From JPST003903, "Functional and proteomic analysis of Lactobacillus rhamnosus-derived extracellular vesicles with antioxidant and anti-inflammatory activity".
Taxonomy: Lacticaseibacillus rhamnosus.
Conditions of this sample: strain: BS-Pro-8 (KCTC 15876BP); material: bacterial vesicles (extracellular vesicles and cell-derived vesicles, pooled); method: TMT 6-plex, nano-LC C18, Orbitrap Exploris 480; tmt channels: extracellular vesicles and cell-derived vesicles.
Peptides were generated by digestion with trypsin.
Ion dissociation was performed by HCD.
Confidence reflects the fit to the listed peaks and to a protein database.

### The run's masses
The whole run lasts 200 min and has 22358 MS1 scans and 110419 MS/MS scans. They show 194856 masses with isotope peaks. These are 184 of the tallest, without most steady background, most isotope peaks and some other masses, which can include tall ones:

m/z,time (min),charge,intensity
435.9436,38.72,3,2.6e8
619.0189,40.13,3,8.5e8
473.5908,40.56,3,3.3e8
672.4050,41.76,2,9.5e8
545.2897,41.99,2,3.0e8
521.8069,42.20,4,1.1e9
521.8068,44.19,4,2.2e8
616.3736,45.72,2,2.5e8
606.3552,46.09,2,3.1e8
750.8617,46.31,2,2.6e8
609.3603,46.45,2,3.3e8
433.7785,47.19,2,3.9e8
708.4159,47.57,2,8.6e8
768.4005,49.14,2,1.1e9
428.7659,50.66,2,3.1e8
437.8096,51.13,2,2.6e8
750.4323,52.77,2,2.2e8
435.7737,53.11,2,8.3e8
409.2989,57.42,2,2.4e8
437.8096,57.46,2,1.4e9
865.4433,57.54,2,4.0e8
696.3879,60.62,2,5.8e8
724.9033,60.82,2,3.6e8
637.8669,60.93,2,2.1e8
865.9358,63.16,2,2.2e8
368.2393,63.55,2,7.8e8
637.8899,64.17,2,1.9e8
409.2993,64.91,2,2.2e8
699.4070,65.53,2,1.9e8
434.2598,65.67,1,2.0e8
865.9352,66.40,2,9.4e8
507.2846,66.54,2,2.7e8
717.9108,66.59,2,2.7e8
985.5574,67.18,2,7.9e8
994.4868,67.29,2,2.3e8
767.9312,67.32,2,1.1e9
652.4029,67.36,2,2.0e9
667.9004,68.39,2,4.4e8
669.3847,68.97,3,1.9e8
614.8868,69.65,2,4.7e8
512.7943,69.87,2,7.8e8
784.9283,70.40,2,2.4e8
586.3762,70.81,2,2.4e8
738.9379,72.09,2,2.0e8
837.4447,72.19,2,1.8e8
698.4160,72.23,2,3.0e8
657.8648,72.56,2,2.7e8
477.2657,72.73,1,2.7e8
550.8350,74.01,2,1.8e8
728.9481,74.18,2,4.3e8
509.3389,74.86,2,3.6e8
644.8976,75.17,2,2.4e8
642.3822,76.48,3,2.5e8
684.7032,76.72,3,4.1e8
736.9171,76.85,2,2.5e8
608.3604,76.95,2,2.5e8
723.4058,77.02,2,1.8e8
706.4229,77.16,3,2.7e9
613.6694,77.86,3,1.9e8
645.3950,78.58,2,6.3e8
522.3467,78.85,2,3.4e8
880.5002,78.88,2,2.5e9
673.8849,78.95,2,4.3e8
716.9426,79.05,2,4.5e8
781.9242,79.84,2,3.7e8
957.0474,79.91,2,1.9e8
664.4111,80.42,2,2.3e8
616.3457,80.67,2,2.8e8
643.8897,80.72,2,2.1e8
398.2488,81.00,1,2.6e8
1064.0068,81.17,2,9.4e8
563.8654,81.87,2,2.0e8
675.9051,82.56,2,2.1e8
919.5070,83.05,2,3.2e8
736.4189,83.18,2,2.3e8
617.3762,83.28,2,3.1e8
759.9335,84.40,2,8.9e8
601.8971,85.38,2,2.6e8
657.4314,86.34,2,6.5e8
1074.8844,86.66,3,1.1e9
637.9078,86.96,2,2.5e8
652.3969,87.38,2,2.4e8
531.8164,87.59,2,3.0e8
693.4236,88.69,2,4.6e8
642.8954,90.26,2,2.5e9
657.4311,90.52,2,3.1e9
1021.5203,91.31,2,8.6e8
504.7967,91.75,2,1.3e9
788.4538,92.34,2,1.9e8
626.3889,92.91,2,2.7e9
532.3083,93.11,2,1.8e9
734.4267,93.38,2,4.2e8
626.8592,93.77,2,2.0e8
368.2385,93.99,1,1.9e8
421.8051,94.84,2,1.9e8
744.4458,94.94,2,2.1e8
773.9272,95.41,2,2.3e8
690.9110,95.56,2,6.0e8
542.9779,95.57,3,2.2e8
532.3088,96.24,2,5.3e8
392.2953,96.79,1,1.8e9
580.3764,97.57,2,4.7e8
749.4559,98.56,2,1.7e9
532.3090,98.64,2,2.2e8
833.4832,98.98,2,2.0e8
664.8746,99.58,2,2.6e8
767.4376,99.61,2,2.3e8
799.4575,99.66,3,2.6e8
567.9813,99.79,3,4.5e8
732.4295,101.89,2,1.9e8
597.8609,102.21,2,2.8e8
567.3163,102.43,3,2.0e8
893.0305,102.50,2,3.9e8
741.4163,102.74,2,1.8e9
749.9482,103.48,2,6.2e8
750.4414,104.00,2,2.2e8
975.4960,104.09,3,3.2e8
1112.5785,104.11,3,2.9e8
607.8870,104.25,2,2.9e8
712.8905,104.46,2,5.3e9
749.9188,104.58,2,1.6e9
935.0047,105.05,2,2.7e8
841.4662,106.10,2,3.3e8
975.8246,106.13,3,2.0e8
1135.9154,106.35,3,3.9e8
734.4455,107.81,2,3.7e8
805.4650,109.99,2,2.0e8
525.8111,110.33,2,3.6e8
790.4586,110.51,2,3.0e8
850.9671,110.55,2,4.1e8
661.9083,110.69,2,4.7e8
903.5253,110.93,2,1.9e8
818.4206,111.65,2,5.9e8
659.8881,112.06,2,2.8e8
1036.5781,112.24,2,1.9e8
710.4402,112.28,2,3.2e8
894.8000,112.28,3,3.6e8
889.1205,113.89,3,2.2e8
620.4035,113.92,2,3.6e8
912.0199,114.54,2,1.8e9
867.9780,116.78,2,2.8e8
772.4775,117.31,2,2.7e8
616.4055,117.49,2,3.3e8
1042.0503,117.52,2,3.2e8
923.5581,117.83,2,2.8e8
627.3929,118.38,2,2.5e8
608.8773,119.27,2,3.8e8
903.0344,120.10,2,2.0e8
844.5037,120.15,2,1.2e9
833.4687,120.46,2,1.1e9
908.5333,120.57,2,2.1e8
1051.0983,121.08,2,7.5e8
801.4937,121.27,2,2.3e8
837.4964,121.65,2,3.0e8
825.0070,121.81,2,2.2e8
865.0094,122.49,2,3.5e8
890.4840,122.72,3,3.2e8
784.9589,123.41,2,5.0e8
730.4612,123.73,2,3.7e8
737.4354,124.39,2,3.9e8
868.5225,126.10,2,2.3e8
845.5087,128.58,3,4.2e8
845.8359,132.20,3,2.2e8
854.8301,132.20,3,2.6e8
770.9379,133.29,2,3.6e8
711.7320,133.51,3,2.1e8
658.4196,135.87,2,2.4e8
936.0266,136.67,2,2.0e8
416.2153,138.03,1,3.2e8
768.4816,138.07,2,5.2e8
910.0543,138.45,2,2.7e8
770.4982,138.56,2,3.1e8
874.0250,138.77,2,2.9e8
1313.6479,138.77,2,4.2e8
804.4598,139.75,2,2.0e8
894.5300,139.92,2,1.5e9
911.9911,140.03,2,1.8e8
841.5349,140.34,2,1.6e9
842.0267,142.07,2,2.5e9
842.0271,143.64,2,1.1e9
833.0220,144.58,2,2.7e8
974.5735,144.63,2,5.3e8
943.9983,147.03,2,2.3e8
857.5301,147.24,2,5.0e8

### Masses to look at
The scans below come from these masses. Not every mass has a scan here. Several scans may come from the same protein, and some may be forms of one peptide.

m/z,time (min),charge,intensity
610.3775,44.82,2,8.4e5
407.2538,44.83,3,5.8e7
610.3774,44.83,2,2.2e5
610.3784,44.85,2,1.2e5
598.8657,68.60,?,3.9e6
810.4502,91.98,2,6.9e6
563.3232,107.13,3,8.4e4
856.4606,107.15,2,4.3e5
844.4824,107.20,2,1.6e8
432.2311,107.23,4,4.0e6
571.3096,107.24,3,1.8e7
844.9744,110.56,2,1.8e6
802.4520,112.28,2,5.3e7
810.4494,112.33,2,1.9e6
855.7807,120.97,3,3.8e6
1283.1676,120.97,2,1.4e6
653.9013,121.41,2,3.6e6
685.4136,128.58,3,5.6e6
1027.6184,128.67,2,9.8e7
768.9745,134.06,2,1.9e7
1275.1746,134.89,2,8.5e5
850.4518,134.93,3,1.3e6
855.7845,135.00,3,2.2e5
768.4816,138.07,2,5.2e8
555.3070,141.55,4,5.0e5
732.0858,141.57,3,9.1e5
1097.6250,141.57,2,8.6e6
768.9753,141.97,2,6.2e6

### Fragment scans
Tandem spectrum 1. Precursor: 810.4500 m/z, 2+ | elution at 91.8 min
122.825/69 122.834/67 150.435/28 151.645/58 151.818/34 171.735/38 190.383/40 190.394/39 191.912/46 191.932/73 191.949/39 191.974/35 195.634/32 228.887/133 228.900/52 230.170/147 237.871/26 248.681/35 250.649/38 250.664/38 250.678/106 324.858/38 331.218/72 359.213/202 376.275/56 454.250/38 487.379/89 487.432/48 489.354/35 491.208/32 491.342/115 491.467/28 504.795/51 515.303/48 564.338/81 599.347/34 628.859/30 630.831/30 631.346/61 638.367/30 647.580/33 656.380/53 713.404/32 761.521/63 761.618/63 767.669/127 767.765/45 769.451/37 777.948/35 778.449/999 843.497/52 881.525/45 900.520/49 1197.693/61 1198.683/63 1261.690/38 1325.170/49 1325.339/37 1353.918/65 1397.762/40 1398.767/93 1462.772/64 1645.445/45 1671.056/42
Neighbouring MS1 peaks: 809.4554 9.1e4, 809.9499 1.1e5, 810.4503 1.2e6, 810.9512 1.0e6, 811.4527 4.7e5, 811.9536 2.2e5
Likeliest peptide: [+229.1629]-EPSLGPVM[+15.9949]GMK[+229.1629] (prob. 0.98)
Explained peaks: y1+ at 376.275, y3+ at 564.338, y6++ at 454.250, y10+ at 1261.690, y10++ at 631.346, b1+ at 359.213, b4+ at 656.380, b5+ at 713.404, y6-CH4SO+ at 843.497, y7-CH4SO+ at 900.520, y10-CH4SO+ at 1197.693, y10-CH4SO++ at 599.347, b4-H2O+ at 638.367, a1+ at 331.218, a3+ at 515.303, p-CH4SO++ at 778.449, tag ion at 230.170

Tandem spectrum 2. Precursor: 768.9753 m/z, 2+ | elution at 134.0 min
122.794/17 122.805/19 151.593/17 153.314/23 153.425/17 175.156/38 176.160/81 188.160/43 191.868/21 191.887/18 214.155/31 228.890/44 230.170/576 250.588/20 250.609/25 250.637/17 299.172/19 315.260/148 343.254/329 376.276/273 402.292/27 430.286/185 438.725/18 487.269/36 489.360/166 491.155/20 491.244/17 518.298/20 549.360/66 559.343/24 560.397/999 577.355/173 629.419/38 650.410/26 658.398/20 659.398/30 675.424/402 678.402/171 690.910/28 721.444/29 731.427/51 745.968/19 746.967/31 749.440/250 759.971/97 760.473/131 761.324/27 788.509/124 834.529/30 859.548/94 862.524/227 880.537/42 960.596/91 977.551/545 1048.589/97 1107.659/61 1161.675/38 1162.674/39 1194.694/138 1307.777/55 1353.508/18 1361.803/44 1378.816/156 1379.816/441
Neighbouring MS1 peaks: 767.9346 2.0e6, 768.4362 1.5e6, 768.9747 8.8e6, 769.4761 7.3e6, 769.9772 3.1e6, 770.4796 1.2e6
Likeliest peptide: [+229.1629]-LSFTALN[+0.9840]ALK[+229.1629] (prob. 0.99)
Explained peaks: y1+ at 376.276, y2+ at 489.360, y3+ at 560.397, y4+ at 675.424, y5+ at 788.509, y6+ at 859.548, y7+ at 960.596, y8+ at 1107.659, y9+ at 1194.694, b1+ at 343.254, b2+ at 430.286, b3+ at 577.355, b4+ at 678.402, b5+ at 749.440, b6+ at 862.524, b7+ at 977.551, b8+ at 1048.589, b9+ at 1161.675, y4-NH3+ at 658.398, b3-H2O+ at 559.343, b5-H2O+ at 731.427, a1+ at 315.260, a2+ at 402.292, a3+ at 549.360, a4+ at 650.410, a5+ at 721.444, a6+ at 834.529, p-H2O++ at 759.971, tag ion at 230.170, p-H2O++ isotope at 760.473, b9+ isotope at 1162.674

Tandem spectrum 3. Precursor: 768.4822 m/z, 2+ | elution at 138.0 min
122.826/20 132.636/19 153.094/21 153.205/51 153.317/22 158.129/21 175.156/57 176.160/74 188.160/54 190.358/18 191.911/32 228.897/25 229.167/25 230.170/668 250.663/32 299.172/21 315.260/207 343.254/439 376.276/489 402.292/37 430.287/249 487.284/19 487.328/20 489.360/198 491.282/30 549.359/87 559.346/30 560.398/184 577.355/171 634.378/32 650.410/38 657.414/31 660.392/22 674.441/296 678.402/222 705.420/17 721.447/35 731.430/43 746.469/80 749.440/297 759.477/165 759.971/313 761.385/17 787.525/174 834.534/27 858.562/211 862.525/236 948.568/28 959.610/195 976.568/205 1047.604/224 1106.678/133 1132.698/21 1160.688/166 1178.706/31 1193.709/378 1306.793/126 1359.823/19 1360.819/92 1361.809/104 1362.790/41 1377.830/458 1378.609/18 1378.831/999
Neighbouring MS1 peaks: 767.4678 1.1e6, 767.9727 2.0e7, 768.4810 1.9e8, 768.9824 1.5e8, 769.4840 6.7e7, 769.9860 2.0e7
Against scan 2, the neutral mass is about 0.99 Da lighter. Recurring here: scan 2's b2+, b3+, b4+, b5+, b6+, y1+, y2+ and y3+. Shifted by that mass: scan 2's b7+ to 976.568, b8+ to 1047.604, b9+ to 1160.688, y4+ to 674.441, y5+ to 787.525.
Likeliest peptide: [+229.1629]-LSFTALNALK[+229.1629] (prob. 0.99)
Explained peaks: y1+ at 376.276, y2+ at 489.360, y3+ at 560.398, y4+ at 674.441, y5+ at 787.525, y6+ at 858.562, y7+ at 959.610, y8+ at 1106.678, y9+ at 1193.709, b1+ at 343.254, b2+ at 430.287, b3+ at 577.355, b4+ at 678.402, b5+ at 749.440, b6+ at 862.525, b7+ at 976.568, b8+ at 1047.604, b9+ at 1160.688, y4-NH3+ at 657.414, b3-H2O+ at 559.346, b4-H2O+ at 660.392, b5-H2O+ at 731.430, a1+ at 315.260, a2+ at 402.292, a3+ at 549.359, a4+ at 650.410, a5+ at 721.447, a6+ at 834.534, a7+ at 948.568, a9+ at 1132.698, p-H2O++ at 759.477, p-NH3++ at 759.971, internal-ALN at 299.172, tag ion at 230.170

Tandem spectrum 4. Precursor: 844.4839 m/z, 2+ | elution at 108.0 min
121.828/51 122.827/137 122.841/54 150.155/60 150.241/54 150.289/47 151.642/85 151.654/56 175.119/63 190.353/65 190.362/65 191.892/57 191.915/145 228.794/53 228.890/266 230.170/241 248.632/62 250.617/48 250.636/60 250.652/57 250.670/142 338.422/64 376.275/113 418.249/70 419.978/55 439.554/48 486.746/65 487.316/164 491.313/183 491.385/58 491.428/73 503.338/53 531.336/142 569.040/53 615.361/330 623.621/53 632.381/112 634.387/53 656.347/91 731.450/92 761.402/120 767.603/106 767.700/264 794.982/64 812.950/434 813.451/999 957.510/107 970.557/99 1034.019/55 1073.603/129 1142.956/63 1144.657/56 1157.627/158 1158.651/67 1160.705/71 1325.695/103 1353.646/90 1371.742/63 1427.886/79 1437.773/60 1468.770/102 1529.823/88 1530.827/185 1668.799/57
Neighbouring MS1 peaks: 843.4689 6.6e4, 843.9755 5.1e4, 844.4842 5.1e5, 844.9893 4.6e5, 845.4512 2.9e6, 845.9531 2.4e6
Likeliest peptide: [+229.1629]-STITVGLGDALQQR (prob. 0.99)
Explained peaks: y1+ at 175.119, y5+ at 615.361, y9+ at 957.510, y11+ at 1157.627, b2+ at 418.249, b3+ at 531.336, b4+ at 632.381, b5+ at 731.450, b9+ at 1073.603, a3+ at 503.338, tag ion at 230.170

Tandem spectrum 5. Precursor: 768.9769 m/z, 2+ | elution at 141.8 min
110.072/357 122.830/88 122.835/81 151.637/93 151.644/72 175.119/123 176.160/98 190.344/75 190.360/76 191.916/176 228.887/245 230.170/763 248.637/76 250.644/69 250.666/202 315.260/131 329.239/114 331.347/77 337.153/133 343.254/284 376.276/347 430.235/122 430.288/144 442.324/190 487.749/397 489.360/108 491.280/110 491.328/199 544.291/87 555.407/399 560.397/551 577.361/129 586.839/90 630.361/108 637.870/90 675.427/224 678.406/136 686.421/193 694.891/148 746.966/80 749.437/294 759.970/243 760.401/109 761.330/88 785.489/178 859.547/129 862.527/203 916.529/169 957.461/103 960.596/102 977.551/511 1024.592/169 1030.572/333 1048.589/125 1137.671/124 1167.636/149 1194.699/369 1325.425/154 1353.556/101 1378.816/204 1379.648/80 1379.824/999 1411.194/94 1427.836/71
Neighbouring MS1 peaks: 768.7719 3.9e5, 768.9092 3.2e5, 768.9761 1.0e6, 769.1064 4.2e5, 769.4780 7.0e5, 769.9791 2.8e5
Same precursor as scan 2, but 8 min later. Shared peaks include scan 2's b8+, y1+, y2+, y3+, y4+, y6+, y7+ and y9+.
Likeliest peptide: [+229.1629]-LSFTALN[+0.9840]ALK[+229.1629] (prob. 0.99)
Explained peaks: y1+ at 376.276, y2+ at 489.360, y3+ at 560.397, y4+ at 675.427, y6+ at 859.547, y7+ at 960.596, y9+ at 1194.699, b1+ at 343.254, b2+ at 430.288, b3+ at 577.361, b4+ at 678.406, b5+ at 749.437, b6+ at 862.527, b7+ at 977.551, b8+ at 1048.589, b8-H2O+ at 1030.572, a1+ at 315.260, p-H2O++ at 759.970, tag ion at 230.170

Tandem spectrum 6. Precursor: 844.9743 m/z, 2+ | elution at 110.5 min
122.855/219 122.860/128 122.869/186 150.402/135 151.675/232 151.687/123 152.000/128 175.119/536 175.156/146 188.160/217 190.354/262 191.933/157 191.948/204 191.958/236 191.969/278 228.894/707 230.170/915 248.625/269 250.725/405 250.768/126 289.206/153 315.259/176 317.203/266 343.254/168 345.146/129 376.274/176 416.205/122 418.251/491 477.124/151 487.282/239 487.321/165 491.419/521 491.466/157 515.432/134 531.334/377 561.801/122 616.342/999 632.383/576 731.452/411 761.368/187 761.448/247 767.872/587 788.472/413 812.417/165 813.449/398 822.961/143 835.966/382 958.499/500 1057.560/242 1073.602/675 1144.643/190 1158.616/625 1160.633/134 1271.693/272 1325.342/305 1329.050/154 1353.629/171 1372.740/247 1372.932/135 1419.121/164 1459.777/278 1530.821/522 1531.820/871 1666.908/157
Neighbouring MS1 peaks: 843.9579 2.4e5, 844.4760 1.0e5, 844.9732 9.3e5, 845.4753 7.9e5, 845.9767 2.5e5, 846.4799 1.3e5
Compared with scan 4, the neutral mass is about 0.98 Da heavier. Recurring here: scan 4's b2+, b3+, b4+, b5+, b9+ and y1+. Moved by the same mass: that scan's y5+ to 616.342, y9+ to 958.499, y11+ to 1158.616.
Likeliest peptide: [+229.1629]-STITVGLGDALQQ[+0.9840]R (prob. 0.70) / [+229.1629]-STITVGLGDALQ[+0.9840]QR (prob. 0.30)
Explained peaks under the best match: y1+ at 175.119, y5+ at 616.342, y9+ at 958.499, y10+ at 1057.560, y11+ at 1158.616, y12+ at 1271.693, y13+ at 1372.740, b1+ at 317.203, b2+ at 418.251, b3+ at 531.334, b4+ at 632.383, b5+ at 731.452, b6+ at 788.472, b9+ at 1073.602, b10+ at 1144.643, a1+ at 289.206, p-H2O++ at 835.966, tag ion at 230.170

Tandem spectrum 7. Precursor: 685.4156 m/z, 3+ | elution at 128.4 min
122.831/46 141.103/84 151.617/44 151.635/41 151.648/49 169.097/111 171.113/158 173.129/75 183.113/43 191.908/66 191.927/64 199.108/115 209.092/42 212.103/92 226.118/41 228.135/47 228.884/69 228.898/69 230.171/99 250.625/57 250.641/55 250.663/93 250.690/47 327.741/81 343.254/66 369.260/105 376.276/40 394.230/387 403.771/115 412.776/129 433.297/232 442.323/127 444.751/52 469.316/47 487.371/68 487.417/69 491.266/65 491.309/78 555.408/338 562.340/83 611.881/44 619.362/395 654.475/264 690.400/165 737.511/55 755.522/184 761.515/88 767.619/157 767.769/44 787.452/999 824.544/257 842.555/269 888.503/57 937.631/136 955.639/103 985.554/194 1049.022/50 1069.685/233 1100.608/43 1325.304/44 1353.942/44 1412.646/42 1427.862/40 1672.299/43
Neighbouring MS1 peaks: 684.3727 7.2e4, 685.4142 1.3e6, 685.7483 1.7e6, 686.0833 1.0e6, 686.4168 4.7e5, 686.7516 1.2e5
Likeliest peptide: [+229.1629]-LVLVTSINPTPAGEGK[+229.1629] (prob. 0.99)
Explained peaks: y1+ at 376.276, y2+ at 433.297, y3+ at 562.340, y4+ at 619.362, y5+ at 690.400, y6+ at 787.452, y6++ at 394.230, y7+ at 888.503, y7++ at 444.751, y8+ at 985.554, b1+ at 343.254, b2+ at 442.323, b3+ at 555.408, b4+ at 654.475, b5+ at 755.522, b6+ at 842.555, b7+ at 955.639, b8+ at 1069.685, b5-H2O+ at 737.511, b6-H2O+ at 824.544, b7-H2O+ at 937.631, internal-PA-CO at 141.103, internal-PA at 169.097, internal-PT-CO at 171.113, internal-PT at 199.108, internal-NP at 212.103, internal-PAG at 226.118, internal-IN at 228.135, tag ion at 230.171

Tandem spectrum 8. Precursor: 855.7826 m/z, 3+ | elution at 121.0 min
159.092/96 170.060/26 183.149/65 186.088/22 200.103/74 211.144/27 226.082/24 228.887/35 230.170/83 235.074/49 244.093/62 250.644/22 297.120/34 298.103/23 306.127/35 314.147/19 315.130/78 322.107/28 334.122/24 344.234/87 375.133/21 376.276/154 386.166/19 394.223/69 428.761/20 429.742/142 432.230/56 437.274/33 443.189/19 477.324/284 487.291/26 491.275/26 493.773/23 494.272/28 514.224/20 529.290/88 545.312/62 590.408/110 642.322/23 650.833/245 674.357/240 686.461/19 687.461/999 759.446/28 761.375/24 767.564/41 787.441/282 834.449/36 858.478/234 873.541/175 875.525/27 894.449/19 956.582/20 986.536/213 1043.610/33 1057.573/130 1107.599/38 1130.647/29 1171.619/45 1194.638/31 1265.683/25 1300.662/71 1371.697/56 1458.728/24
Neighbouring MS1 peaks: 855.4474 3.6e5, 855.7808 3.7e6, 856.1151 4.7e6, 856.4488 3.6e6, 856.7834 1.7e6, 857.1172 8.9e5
Likeliest peptide: [+229.1629]-SDIEIAQANEASSM[+15.9949]WPITK[+229.1629] (prob. 0.99)
Explained peaks: y1+ at 376.276, y2+ at 477.324, y3+ at 590.408, y4+ at 687.461, y4++ at 344.234, y5+ at 873.541, y5++ at 437.274, y7+ at 1107.599, y8+ at 1194.638, y9+ at 1265.683, b2+ at 432.230, b3+ at 545.312, b4+ at 674.357, b5+ at 787.441, b6+ at 858.478, b7+ at 986.536, b8+ at 1057.573, b9+ at 1171.619, b10+ at 1300.662, b11+ at 1371.697, b12+ at 1458.728, y5-NH3++ at 428.761, y6-CH4SO+ at 956.582, y7-CH4SO+ at 1043.610, y8-CH4SO+ at 1130.647, a5+ at 759.446, p-CH4SO+++ at 834.449, internal-PI-CO at 183.149, internal-AN at 186.088, internal-AQ at 200.103, internal-PI at 211.144, internal-NE-H2O at 226.082, internal-SM[+15.9949] at 235.074, internal-NE at 244.093, internal-ANE-H2O at 297.120, internal-M[+15.9949]W-CO at 306.127, internal-QAN at 314.147, internal-ANE at 315.130, internal-SSM[+15.9949] at 322.107, internal-M[+15.9949]W at 334.122, internal-ANEA at 386.166, internal-QANE at 443.189, immonium W at 159.092, tag ion at 230.170

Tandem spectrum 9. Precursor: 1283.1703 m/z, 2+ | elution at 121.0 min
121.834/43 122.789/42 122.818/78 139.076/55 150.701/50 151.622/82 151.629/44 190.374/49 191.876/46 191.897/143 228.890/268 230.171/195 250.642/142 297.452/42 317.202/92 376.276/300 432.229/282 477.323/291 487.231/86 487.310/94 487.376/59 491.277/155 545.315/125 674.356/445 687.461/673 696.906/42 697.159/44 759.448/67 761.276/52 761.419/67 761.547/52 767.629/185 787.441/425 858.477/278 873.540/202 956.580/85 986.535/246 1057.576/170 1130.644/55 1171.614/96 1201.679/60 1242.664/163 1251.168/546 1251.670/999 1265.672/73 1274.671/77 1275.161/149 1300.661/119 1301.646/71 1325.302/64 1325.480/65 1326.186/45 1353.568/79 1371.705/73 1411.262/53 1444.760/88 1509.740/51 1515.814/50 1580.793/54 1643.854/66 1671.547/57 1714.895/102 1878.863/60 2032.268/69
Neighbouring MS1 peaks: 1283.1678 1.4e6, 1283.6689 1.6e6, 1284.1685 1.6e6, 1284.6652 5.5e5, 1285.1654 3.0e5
Same neutral mass as scan 8, in a different charge state and at about the same time. Shared peaks include scan 8's b9+, b10+, b11+, y1+, y2+, y4+, y5+ and y9+.
Likeliest peptide: [+229.1629]-SDIEIAQANEASSM[+15.9949]WPITK[+229.1629] (prob. 0.99)
Explained peaks: y1+ at 376.276, y2+ at 477.323, y4+ at 687.461, y5+ at 873.540, y9+ at 1265.672, b1+ at 317.202, b2+ at 432.229, b3+ at 545.315, b4+ at 674.356, b5+ at 787.441, b6+ at 858.477, b7+ at 986.535, b8+ at 1057.576, b9+ at 1171.614, b10+ at 1300.661, b11+ at 1371.705, b15+ at 1878.863, y6-CH4SO+ at 956.580, y8-CH4SO+ at 1130.644, y9-CH4SO+ at 1201.679, y11-CH4SO+ at 1444.760, y13-CH4SO+ at 1643.854, y14-CH4SO+ at 1714.895, a5+ at 759.448, p-CH4SO++ at 1251.168, tag ion at 230.171, p-CH4SO++ isotope at 1251.670

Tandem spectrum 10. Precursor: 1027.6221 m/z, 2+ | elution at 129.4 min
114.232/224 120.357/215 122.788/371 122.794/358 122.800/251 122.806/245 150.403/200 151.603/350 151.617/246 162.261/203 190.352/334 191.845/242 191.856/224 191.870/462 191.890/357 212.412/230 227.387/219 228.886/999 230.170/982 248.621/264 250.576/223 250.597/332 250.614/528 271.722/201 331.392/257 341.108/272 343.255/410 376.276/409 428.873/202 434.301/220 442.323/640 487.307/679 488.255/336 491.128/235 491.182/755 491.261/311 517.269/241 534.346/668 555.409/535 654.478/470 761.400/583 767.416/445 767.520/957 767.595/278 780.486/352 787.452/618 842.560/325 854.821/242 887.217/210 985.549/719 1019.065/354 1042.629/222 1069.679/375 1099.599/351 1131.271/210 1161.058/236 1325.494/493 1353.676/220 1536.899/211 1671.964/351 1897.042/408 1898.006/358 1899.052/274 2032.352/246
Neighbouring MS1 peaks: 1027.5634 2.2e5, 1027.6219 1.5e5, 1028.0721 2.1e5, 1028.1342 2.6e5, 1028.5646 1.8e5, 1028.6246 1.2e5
The same neutral mass as scan 7, at another charge. The peaks in common include scan 7's b2+, b3+, b4+, b6+, b8+, y1+, y6+ and y8+.
Likeliest peptide: [+229.1629]-LVLVTSINPTPAGEGK[+229.1629] (prob. 0.99)
Explained peaks: y1+ at 376.276, y6+ at 787.452, y8+ at 985.549, y9+ at 1099.599, b1+ at 343.255, b2+ at 442.323, b3+ at 555.409, b4+ at 654.478, b6+ at 842.560, b8+ at 1069.679, tag ion at 230.170

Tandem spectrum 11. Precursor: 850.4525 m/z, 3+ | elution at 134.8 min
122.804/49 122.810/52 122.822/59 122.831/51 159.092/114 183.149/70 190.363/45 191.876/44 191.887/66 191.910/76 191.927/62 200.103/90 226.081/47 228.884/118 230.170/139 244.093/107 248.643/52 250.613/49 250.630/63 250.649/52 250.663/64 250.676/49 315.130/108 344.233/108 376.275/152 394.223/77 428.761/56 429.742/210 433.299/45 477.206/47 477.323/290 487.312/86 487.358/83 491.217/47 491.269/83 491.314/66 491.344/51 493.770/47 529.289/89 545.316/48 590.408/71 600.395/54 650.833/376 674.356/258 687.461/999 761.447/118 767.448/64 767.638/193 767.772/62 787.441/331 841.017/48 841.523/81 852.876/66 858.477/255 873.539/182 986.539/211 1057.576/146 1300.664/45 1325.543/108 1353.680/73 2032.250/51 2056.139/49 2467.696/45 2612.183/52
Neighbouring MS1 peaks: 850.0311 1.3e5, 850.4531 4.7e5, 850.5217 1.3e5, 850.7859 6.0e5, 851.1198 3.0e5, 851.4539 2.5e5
Compared with scan 8, this peptide measures about 15.99 Da lighter. The peaks in common include that scan's b8+, b10+, y1+, y2+, y3+, y4+, y4++ and y5+.
Likeliest peptide: [+229.1629]-SDIEIAQANEASSMWPITK[+229.1629] (prob. 0.99)
Explained peaks: y1+ at 376.275, y2+ at 477.323, y3+ at 590.408, y4+ at 687.461, y4++ at 344.233, y5+ at 873.539, b3+ at 545.316, b4+ at 674.356, b5+ at 787.441, b6+ at 858.477, b7+ at 986.539, b8+ at 1057.576, b10+ at 1300.664, y5-NH3++ at 428.761, b11-H2O+ at 1353.680, internal-AQ at 200.103, internal-NE-H2O at 226.081, internal-NE at 244.093, internal-ANE at 315.130, immonium W at 159.092, tag ion at 230.170

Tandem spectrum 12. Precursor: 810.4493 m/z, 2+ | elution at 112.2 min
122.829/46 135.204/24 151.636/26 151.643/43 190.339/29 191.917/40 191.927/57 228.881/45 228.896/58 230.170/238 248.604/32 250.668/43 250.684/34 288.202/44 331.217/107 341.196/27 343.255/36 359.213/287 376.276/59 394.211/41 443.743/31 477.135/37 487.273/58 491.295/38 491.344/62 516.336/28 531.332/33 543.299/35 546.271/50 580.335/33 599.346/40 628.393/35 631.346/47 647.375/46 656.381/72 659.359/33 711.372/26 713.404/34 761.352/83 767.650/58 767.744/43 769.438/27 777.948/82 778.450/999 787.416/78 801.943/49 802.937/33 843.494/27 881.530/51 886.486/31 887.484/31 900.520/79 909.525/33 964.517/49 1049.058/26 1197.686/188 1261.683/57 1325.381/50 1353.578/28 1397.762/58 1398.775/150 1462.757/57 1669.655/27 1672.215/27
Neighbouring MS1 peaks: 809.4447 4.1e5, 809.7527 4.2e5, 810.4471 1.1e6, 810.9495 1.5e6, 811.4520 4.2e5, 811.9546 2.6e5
Same precursor as scan 1, but 20 min later. A modification may sit on another residue here, which would move the fragments between the two sites. Shared peaks include that scan's b1+, b4+, b5+, y1+, y10+ and y10++.
Likeliest peptide: [+229.1629]-EPSLGPVMGM[+15.9949]K[+229.1629] (prob. 0.95) / [+229.1629]-EPSLGPVM[+15.9949]GMK[+229.1629] (prob. 0.05)
Explained peaks under the best match: y1+ at 376.276, y3+ at 580.335, y4+ at 711.372, y7+ at 964.517, y10+ at 1261.683, y10++ at 631.346, b1+ at 359.213, b3+ at 543.299, b4+ at 656.381, b5+ at 713.404, b7+ at 909.525, y3-CH4SO+ at 516.336, y4-CH4SO+ at 647.375, y6-CH4SO+ at 843.494, y7-CH4SO+ at 900.520, y10-CH4SO+ at 1197.686, y10-CH4SO++ at 599.346, a1+ at 331.217, a7+ at 881.530, p-CH4SO++ at 778.450, tag ion at 230.170

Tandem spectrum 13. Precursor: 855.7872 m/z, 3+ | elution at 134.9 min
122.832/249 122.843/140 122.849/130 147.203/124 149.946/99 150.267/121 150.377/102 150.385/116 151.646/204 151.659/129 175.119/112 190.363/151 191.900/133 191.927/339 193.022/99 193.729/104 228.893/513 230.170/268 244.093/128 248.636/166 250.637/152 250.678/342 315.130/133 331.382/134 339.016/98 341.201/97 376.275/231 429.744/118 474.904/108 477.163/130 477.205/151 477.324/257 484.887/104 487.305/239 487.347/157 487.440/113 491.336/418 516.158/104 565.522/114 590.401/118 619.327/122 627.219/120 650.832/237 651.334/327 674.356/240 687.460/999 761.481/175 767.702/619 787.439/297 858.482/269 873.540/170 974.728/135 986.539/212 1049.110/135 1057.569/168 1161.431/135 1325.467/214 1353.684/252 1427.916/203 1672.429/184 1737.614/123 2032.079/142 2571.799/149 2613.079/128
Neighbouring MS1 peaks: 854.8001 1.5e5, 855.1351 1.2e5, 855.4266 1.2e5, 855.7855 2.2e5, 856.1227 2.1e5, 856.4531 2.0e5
The same neutral mass as scan 9, at another charge, but 14 min later. The peaks in common include that scan's b5+, b6+, b7+, b8+, y1+, y2+, y4+ and y5+.
Likeliest peptide: [+229.1629]-SDIEIAQANEASSM[+15.9949]WPITK[+229.1629] (prob. 0.90)
Explained peaks: y1+ at 376.275, y2+ at 477.324, y3+ at 590.401, y4+ at 687.460, y5+ at 873.540, b4+ at 674.356, b5+ at 787.439, b6+ at 858.482, b7+ at 986.539, b8+ at 1057.569, b11-H2O+ at 1353.684, internal-ANE at 315.130, tag ion at 230.170

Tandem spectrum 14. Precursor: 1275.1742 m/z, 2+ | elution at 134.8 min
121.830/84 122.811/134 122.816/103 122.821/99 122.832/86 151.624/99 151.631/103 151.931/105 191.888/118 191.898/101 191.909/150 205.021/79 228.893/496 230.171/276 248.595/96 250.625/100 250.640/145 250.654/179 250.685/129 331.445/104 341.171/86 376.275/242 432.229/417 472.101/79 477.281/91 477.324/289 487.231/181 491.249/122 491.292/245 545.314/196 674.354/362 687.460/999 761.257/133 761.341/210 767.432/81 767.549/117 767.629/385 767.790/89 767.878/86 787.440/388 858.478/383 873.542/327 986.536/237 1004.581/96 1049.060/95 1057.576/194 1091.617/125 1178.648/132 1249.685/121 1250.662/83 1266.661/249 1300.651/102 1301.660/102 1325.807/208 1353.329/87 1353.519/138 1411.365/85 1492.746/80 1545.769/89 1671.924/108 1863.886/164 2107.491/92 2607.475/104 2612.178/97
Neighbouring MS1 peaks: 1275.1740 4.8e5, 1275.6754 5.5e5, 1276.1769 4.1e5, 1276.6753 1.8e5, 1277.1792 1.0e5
Same neutral mass as scan 11, in a different charge state and at about the same time. The peaks in common include scan 11's b6+, b7+, b8+, b10+, y1+, y2+, y4+ and y5+.
Likeliest peptide: [+229.1629]-SDIEIAQANEASSMWPITK[+229.1629] (prob. 0.99)
Explained peaks: y1+ at 376.275, y2+ at 477.324, y4+ at 687.460, y5+ at 873.542, y6+ at 1004.581, y7+ at 1091.617, y8+ at 1178.648, y9+ at 1249.685, b2+ at 432.229, b3+ at 545.314, b4+ at 674.354, b5+ at 787.440, b6+ at 858.478, b7+ at 986.536, b8+ at 1057.576, b10+ at 1300.651, b13+ at 1545.769, p-NH3++ at 1266.661, tag ion at 230.171, b10+ isotope at 1301.660

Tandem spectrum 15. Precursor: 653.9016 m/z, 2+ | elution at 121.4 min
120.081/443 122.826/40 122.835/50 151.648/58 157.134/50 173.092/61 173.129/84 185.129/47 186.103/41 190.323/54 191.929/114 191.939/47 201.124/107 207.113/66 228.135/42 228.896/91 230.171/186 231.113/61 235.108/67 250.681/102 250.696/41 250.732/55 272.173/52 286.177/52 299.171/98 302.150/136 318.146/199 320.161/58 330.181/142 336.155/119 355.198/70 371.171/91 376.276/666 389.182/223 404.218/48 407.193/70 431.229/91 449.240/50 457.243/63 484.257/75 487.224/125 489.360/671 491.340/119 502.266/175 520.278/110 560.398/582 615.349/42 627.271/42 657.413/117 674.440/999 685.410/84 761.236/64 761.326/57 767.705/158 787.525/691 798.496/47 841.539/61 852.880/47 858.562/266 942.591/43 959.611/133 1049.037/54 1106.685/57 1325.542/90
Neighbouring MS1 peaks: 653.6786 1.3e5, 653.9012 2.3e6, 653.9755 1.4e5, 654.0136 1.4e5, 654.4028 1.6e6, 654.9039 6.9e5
Relative to scan 3, the neutral mass is about 229.16 Da lighter. Recurring here: that scan's y1+, y2+, y3+, y4+, y5+, y6+, y7+ and y8+. Shifted by that mass: scan 3's b2+ to 201.124, b4+ to 449.240, b5+ to 520.278.
Likeliest peptide: LSFTALNALK[+229.1629] (prob. 0.99)
Explained peaks: y1+ at 376.276, y2+ at 489.360, y3+ at 560.398, y4+ at 674.440, y5+ at 787.525, y6+ at 858.562, y7+ at 959.611, y8+ at 1106.685, b2+ at 201.124, b4+ at 449.240, b5+ at 520.278, y4-NH3+ at 657.413, y6-NH3+ at 841.539, y7-NH3+ at 942.591, b3-H2O+ at 330.181, b4-H2O+ at 431.229, b5-H2O+ at 502.266, b6-H2O+ at 615.349, a2+ at 173.129, internal-AL-CO at 157.134, internal-TA at 173.092, internal-AL at 185.129, internal-SF-CO at 207.113, internal-LN at 228.135, internal-SF at 235.108, internal-TAL at 286.177, internal-ALN at 299.171, internal-FTA-H2O at 302.150, internal-SFT-H2O at 318.146, internal-FTA at 320.161, internal-SFT at 336.155, internal-SFTA at 407.193, immonium F at 120.081, tag ion at 230.171

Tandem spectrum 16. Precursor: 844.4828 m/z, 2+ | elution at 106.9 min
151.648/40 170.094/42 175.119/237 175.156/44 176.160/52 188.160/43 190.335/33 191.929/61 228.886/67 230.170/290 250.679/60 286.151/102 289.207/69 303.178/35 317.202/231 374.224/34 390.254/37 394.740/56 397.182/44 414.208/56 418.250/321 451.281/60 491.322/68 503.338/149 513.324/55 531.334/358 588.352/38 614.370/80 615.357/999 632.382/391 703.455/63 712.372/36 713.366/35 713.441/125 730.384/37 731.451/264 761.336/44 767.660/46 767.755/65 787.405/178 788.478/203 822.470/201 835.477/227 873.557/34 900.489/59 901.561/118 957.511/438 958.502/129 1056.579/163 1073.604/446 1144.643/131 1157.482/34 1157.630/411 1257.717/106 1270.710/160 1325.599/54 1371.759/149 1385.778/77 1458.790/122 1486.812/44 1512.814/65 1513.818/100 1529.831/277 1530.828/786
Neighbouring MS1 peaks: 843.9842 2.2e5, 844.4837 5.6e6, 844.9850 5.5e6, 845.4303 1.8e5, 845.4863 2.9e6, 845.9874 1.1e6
Same precursor as scan 4. Recurring here: that scan's b3+, b4+, b5+, b9+, y1+, y5+, y9+ and y11+.
Likeliest peptide: [+229.1629]-STITVGLGDALQQR (prob. 0.99)
Explained peaks: y1+ at 175.119, y2+ at 303.178, y5+ at 615.357, y6+ at 730.384, y7+ at 787.405, y8+ at 900.489, y9+ at 957.511, y10+ at 1056.579, y11+ at 1157.630, y12+ at 1270.710, y13+ at 1371.759, b1+ at 317.202, b2+ at 418.250, b3+ at 531.334, b4+ at 632.382, b5+ at 731.451, b6+ at 788.478, b7+ at 901.561, b9+ at 1073.604, b10+ at 1144.643, b11+ at 1257.717, b12+ at 1385.778, y2-NH3+ at 286.151, y3-NH3+ at 414.208, y6-H2O+ at 712.372, b3-H2O+ at 513.324, b4-H2O+ at 614.370, b5-H2O+ at 713.441, a1+ at 289.207, a2+ at 390.254, a3+ at 503.338, a5+ at 703.455, a7+ at 873.557, p-H2O++ at 835.477, tag ion at 230.170

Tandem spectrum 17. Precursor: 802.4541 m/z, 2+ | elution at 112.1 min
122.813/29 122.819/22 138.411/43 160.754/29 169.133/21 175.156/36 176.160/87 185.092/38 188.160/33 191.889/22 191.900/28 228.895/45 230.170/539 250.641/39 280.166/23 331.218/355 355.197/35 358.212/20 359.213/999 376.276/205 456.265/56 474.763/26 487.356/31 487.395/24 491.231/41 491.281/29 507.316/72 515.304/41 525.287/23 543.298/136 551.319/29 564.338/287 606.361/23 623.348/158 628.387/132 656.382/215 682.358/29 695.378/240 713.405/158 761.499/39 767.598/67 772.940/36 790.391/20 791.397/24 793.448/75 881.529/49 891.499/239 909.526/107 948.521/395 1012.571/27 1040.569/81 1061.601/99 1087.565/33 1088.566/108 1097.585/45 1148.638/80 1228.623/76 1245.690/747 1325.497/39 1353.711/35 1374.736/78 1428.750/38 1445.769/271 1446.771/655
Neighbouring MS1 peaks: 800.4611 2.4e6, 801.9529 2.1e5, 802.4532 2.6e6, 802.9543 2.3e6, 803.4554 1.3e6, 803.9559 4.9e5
Relative to scan 12, this peptide measures about 15.99 Da lighter. Shared peaks include that scan's b1+, b3+, b4+, b5+, b7+ and y1+. Moved by the same mass, divided by the ion's charge: scan 12's y3+ to 564.338, y4+ to 695.378, y7+ to 948.521, y10+ to 1245.690, y10++ to 623.348.
Likeliest peptide: [+229.1629]-EPSLGPVMGMK[+229.1629] (prob. 0.99)
Explained peaks: y1+ at 376.276, y2+ at 507.316, y3+ at 564.338, y4+ at 695.378, y6+ at 891.499, y7+ at 948.521, y7++ at 474.763, y8+ at 1061.601, y9+ at 1148.638, y10+ at 1245.690, y10++ at 623.348, b1+ at 359.213, b2+ at 456.265, b3+ at 543.298, b4+ at 656.382, b5+ at 713.405, b7+ at 909.526, b8+ at 1040.569, b9+ at 1097.585, b10+ at 1228.623, b3-H2O+ at 525.287, a1+ at 331.218, a3+ at 515.304, a4+ at 628.387, a7+ at 881.529, a8+ at 1012.571, p-H2O++ at 793.448, internal-PS at 185.092, internal-PSLG at 355.197, internal-PSLGPV at 551.319, tag ion at 230.170

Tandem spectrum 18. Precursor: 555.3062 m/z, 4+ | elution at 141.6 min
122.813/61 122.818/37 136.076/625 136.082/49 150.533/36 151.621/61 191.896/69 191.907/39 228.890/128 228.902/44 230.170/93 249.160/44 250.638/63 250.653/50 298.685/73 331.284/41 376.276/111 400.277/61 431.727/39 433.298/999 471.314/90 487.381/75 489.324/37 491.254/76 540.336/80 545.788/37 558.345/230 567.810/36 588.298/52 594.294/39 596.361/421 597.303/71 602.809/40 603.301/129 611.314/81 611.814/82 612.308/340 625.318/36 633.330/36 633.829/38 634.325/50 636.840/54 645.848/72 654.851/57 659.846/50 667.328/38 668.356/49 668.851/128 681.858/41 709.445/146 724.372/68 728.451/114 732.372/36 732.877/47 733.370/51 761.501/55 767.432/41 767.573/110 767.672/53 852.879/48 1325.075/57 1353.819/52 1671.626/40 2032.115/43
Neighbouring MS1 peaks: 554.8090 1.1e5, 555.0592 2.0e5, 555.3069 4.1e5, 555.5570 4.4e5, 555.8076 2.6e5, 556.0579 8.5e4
Likeliest peptide: [+229.1629]-VAASIGLTADDLELYGK[+229.1629], carrying an aluminium ion in place of three protons (+23.958 Da) at an undetermined site (prob. 0.90)
Explained peaks: y1+ at 376.276, y2+ at 433.298, y3+ at 596.361, y3++ at 298.685, y4+ at 709.445, y5++ at 431.727, y8++ at 603.301, b2+ at 400.277, b3+ at 471.314, b4+ at 558.345, b6+ at 728.451, y8-H2O++ at 594.294, b4-H2O+ at 540.336, immonium Y at 136.076, tag ion at 230.170

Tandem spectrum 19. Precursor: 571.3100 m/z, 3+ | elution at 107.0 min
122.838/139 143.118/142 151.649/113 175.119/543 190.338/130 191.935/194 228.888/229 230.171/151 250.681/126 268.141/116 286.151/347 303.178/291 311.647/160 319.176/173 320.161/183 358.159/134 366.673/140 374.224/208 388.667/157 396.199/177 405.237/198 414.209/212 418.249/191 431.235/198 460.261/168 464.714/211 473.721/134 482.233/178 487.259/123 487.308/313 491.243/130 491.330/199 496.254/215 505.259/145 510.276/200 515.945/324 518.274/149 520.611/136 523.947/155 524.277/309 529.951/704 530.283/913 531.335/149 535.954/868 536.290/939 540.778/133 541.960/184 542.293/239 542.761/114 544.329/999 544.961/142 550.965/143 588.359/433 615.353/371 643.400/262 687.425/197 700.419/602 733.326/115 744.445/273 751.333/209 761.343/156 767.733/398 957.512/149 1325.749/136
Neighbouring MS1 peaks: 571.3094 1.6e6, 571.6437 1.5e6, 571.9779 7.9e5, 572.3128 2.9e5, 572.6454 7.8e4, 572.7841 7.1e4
Against scan 4, the neutral mass is about 23.95 Da heavier. Recurring here: that scan's b2+, b3+, y1+ and y5+.
Likeliest peptide: [+229.1629]-STITVGLGDALQQR and an aluminium ion in place of three protons (+23.958 Da), position not fixed by the fragments (prob. 0.90)
Explained peaks: y1+ at 175.119, y2+ at 303.178, y3+ at 431.235, y4+ at 544.329, y5+ at 615.353, y9++ at 491.243, y10++ at 540.778, b2+ at 418.249, b3+ at 531.335, y2-NH3+ at 286.151, y3-NH3+ at 414.209, y9-H2O++ at 482.233, tag ion at 230.171

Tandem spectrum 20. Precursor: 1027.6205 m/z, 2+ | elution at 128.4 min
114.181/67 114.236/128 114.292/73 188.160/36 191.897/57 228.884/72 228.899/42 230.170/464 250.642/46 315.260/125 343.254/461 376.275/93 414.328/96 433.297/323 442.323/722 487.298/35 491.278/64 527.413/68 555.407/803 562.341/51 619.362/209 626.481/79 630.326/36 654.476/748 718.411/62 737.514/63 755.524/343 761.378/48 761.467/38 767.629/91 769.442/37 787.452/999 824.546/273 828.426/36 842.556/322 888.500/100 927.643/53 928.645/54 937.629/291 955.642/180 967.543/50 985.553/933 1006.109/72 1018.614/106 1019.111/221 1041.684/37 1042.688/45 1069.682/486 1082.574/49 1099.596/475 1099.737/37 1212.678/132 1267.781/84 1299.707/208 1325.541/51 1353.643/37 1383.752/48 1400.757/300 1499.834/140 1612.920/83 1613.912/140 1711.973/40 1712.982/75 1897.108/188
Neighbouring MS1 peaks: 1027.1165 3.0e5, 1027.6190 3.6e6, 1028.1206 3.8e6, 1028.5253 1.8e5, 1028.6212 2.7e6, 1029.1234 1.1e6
Same neutral mass as scan 7, in a different charge state and at about the same time. Recurring here: that scan's b8+, y1+, y2+, y3+, y4+, y6+, y7+ and y8+.
Likeliest peptide: [+229.1629]-LVLVTSINPTPAGEGK[+229.1629] (prob. 0.99)
Explained peaks: y1+ at 376.275, y2+ at 433.297, y3+ at 562.341, y4+ at 619.362, y6+ at 787.452, y7+ at 888.500, y8+ at 985.553, y9+ at 1099.596, y10+ at 1212.678, y11+ at 1299.707, y12+ at 1400.757, y13+ at 1499.834, y14+ at 1612.920, y15+ at 1711.973, b1+ at 343.254, b2+ at 442.323, b3+ at 555.407, b4+ at 654.476, b5+ at 755.524, b6+ at 842.556, b7+ at 955.642, b8+ at 1069.682, b10+ at 1267.781, y6-H2O+ at 769.442, y8-H2O+ at 967.543, y9-NH3+ at 1082.574, b5-H2O+ at 737.514, b6-H2O+ at 824.546, b7-H2O+ at 937.629, a1+ at 315.260, a2+ at 414.328, a3+ at 527.413, a4+ at 626.481, a7+ at 927.643, a8+ at 1041.684, p-H2O++ at 1018.614, p-NH3++ at 1019.111, tag ion at 230.170, a7+ isotope at 928.645, a8+ isotope at 1042.688, y14+ isotope at 1613.912, y15+ isotope at 1712.982

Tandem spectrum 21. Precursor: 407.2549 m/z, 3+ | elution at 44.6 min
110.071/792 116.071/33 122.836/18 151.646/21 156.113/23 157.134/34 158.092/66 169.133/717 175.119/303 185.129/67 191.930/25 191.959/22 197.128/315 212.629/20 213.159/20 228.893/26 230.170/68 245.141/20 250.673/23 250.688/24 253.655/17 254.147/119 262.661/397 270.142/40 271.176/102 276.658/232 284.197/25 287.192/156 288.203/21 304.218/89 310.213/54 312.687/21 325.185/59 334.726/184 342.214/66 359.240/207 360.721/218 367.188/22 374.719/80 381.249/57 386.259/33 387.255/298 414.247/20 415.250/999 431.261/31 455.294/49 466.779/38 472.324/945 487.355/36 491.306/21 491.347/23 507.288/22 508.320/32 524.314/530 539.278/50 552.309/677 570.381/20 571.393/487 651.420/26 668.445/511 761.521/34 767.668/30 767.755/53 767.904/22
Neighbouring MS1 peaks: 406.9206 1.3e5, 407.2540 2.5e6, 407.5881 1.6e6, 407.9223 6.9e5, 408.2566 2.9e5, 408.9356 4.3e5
Likeliest peptide: [+229.1629]-GQHPVIALR (prob. 0.99)
Explained peaks: y1+ at 175.119, y2+ at 288.203, y3+ at 359.240, y4+ at 472.324, y5+ at 571.393, y6+ at 668.445, y6++ at 334.726, b1+ at 287.192, b2+ at 415.250, b3+ at 552.309, b3++ at 276.658, b4++ at 325.185, b5++ at 374.719, b6++ at 431.261, b7++ at 466.779, y1-NH3+ at 158.092, y2-NH3+ at 271.176, y3-NH3+ at 342.214, y4-NH3+ at 455.294, y6-NH3+ at 651.420, a2+ at 387.255, a3+ at 524.314, internal-IA-CO at 157.134, internal-PV-CO at 169.133, internal-IA at 185.129, internal-PV at 197.128, internal-VI at 213.159, internal-VIA at 284.197, internal-PVI at 310.213, internal-PVIA at 381.249, immonium H at 110.071, tag ion at 230.170

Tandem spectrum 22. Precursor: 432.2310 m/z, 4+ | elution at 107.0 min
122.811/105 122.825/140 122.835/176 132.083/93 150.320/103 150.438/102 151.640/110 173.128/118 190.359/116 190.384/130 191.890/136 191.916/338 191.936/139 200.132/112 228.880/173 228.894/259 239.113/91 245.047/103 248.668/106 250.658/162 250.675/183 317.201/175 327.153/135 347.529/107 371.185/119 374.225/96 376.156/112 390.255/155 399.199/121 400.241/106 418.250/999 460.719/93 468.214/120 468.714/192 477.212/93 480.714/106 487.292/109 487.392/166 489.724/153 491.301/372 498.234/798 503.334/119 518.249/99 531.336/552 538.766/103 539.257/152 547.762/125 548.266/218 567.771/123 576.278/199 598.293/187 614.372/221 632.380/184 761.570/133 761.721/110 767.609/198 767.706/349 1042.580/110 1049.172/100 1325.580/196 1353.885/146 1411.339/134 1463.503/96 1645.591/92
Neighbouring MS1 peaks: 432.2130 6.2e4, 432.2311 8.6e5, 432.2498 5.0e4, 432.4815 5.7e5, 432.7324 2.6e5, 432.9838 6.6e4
Likeliest peptide: [+229.1629]-STITVGLGDALQQR plus a calcium ion in place of two protons (+37.947 Da), site not determined (prob. 0.30) / none of these (prob. 0.70)
Explained peaks: y9++ at 498.234, y10++ at 547.762, y11++ at 598.293, b1+ at 317.201, b2+ at 418.250, b3+ at 531.336, b4+ at 632.380, y6-NH3++ at 376.156, y8-H2O++ at 460.719, y9-NH3++ at 489.724, y10-H2O++ at 538.766, y10-NH3++ at 539.257, b2-H2O+ at 400.241, b4-H2O+ at 614.372, a2+ at 390.255, a3+ at 503.334

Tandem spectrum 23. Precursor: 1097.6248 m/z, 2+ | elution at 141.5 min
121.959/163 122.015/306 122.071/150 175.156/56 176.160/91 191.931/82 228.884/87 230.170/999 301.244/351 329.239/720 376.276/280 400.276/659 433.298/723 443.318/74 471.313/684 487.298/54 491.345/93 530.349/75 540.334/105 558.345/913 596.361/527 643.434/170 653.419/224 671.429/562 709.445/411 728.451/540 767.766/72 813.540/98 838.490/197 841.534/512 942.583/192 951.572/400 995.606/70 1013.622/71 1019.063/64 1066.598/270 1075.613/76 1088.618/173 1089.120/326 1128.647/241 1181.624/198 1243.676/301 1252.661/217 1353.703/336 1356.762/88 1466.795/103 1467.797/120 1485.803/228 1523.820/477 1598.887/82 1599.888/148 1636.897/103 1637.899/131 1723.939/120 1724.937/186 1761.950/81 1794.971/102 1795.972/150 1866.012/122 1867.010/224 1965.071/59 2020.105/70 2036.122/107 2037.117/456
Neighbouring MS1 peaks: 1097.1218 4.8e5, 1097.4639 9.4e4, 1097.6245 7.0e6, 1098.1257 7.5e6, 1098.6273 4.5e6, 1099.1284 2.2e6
Compared with scan 18, the neutral mass is about 23.96 Da lighter. The peaks in common include scan 18's b2+, b3+, b4+, b6+, y1+, y2+, y3+ and y4+.
Likeliest peptide: [+229.1629]-VAASIGLTADDLELYGK[+229.1629] (prob. 0.99)
Explained peaks: y1+ at 376.276, y2+ at 433.298, y3+ at 596.361, y4+ at 709.445, y5+ at 838.490, y6+ at 951.572, y7+ at 1066.598, y8+ at 1181.624, y9+ at 1252.661, y10+ at 1353.703, y11+ at 1466.795, y12+ at 1523.820, y13+ at 1636.897, y14+ at 1723.939, y15+ at 1794.971, y16+ at 1866.012, b1+ at 329.239, b2+ at 400.276, b3+ at 471.313, b4+ at 558.345, b5+ at 671.429, b6+ at 728.451, b7+ at 841.534, b8+ at 942.583, b9+ at 1013.622, b10+ at 1128.647, b11+ at 1243.676, b12+ at 1356.762, b13+ at 1485.803, b14+ at 1598.887, b15+ at 1761.950, b4-H2O+ at 540.334, b5-H2O+ at 653.419, b9-H2O+ at 995.606, b13-H2O+ at 1467.797, a1+ at 301.244, a3+ at 443.318, a4+ at 530.349, a5+ at 643.434, a7+ at 813.540, p-H2O++ at 1088.618, p-NH3++ at 1089.120, tag ion at 230.170, b14+ isotope at 1599.888, y13+ isotope at 1637.899, y14+ isotope at 1724.937, y15+ isotope at 1795.972, y16+ isotope at 1867.010

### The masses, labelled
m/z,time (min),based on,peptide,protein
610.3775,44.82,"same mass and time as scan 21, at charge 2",[+229.1629]-GQHPVIALR,fhs
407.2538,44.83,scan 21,[+229.1629]-GQHPVIALR,fhs
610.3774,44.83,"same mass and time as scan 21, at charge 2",[+229.1629]-GQHPVIALR,fhs
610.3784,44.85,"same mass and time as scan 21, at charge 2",[+229.1629]-GQHPVIALR,fhs
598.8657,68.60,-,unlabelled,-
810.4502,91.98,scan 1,[+229.1629]-EPSLGPVM[+15.9949]GMK[+229.1629],fhs
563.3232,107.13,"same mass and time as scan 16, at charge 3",[+229.1629]-STITVGLGDALQQR,fhs
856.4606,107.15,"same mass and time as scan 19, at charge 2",[+229.1629]-STITVGLGDALQQR + an aluminium ion in place of three protons (+23.958 Da) (site open),fhs
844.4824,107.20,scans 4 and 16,[+229.1629]-STITVGLGDALQQR,fhs
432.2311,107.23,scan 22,"[+229.1629]-STITVGLGDALQQR plus a calcium ion in place of two protons (+37.947 Da), site not determined (only a guess)","fhs, if the peptide is right"
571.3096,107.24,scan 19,[+229.1629]-STITVGLGDALQQR with an aluminium ion in place of three protons (+23.958 Da) (unlocalised),fhs
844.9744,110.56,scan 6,[+229.1629]-STITVGLGDALQQ[+0.9840]R (site uncertain),fhs
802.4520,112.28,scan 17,[+229.1629]-EPSLGPVMGMK[+229.1629],fhs
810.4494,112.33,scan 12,[+229.1629]-EPSLGPVMGM[+15.9949]K[+229.1629] (site uncertain),fhs
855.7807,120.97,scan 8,[+229.1629]-SDIEIAQANEASSM[+15.9949]WPITK[+229.1629],fhs
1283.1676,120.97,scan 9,[+229.1629]-SDIEIAQANEASSM[+15.9949]WPITK[+229.1629],fhs
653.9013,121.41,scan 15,LSFTALNALK[+229.1629],fhs
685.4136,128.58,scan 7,[+229.1629]-LVLVTSINPTPAGEGK[+229.1629],fhs
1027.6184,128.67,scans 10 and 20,[+229.1629]-LVLVTSINPTPAGEGK[+229.1629],fhs
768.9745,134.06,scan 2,[+229.1629]-LSFTALN[+0.9840]ALK[+229.1629],fhs
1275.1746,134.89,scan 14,[+229.1629]-SDIEIAQANEASSMWPITK[+229.1629],fhs
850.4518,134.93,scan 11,[+229.1629]-SDIEIAQANEASSMWPITK[+229.1629],fhs
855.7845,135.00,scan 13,[+229.1629]-SDIEIAQANEASSM[+15.9949]WPITK[+229.1629],fhs
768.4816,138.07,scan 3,[+229.1629]-LSFTALNALK[+229.1629],fhs
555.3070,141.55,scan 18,"[+229.1629]-VAASIGLTADDLELYGK[+229.1629] plus an aluminium ion in place of three protons (+23.958 Da), site not determined",fhs
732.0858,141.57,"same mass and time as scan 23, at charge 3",[+229.1629]-VAASIGLTADDLELYGK[+229.1629],fhs
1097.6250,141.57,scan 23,[+229.1629]-VAASIGLTADDLELYGK[+229.1629],fhs
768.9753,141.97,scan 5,[+229.1629]-LSFTALN[+0.9840]ALK[+229.1629],fhs

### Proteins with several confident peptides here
- Scans 1, 2, 3, 4, 5, 6, 7, 8, 9, 10, 11, 12, 13, 14, 15, 16, 17, 18, 19, 20, 21 and 23: 7 peptides of Formate--tetrahydrofolate ligase (fhs, A0A7Y7QGR9). These scans cover residues 2-37, 42-51 and 58-107 of its 557 residues. Scan 22 may belong here too.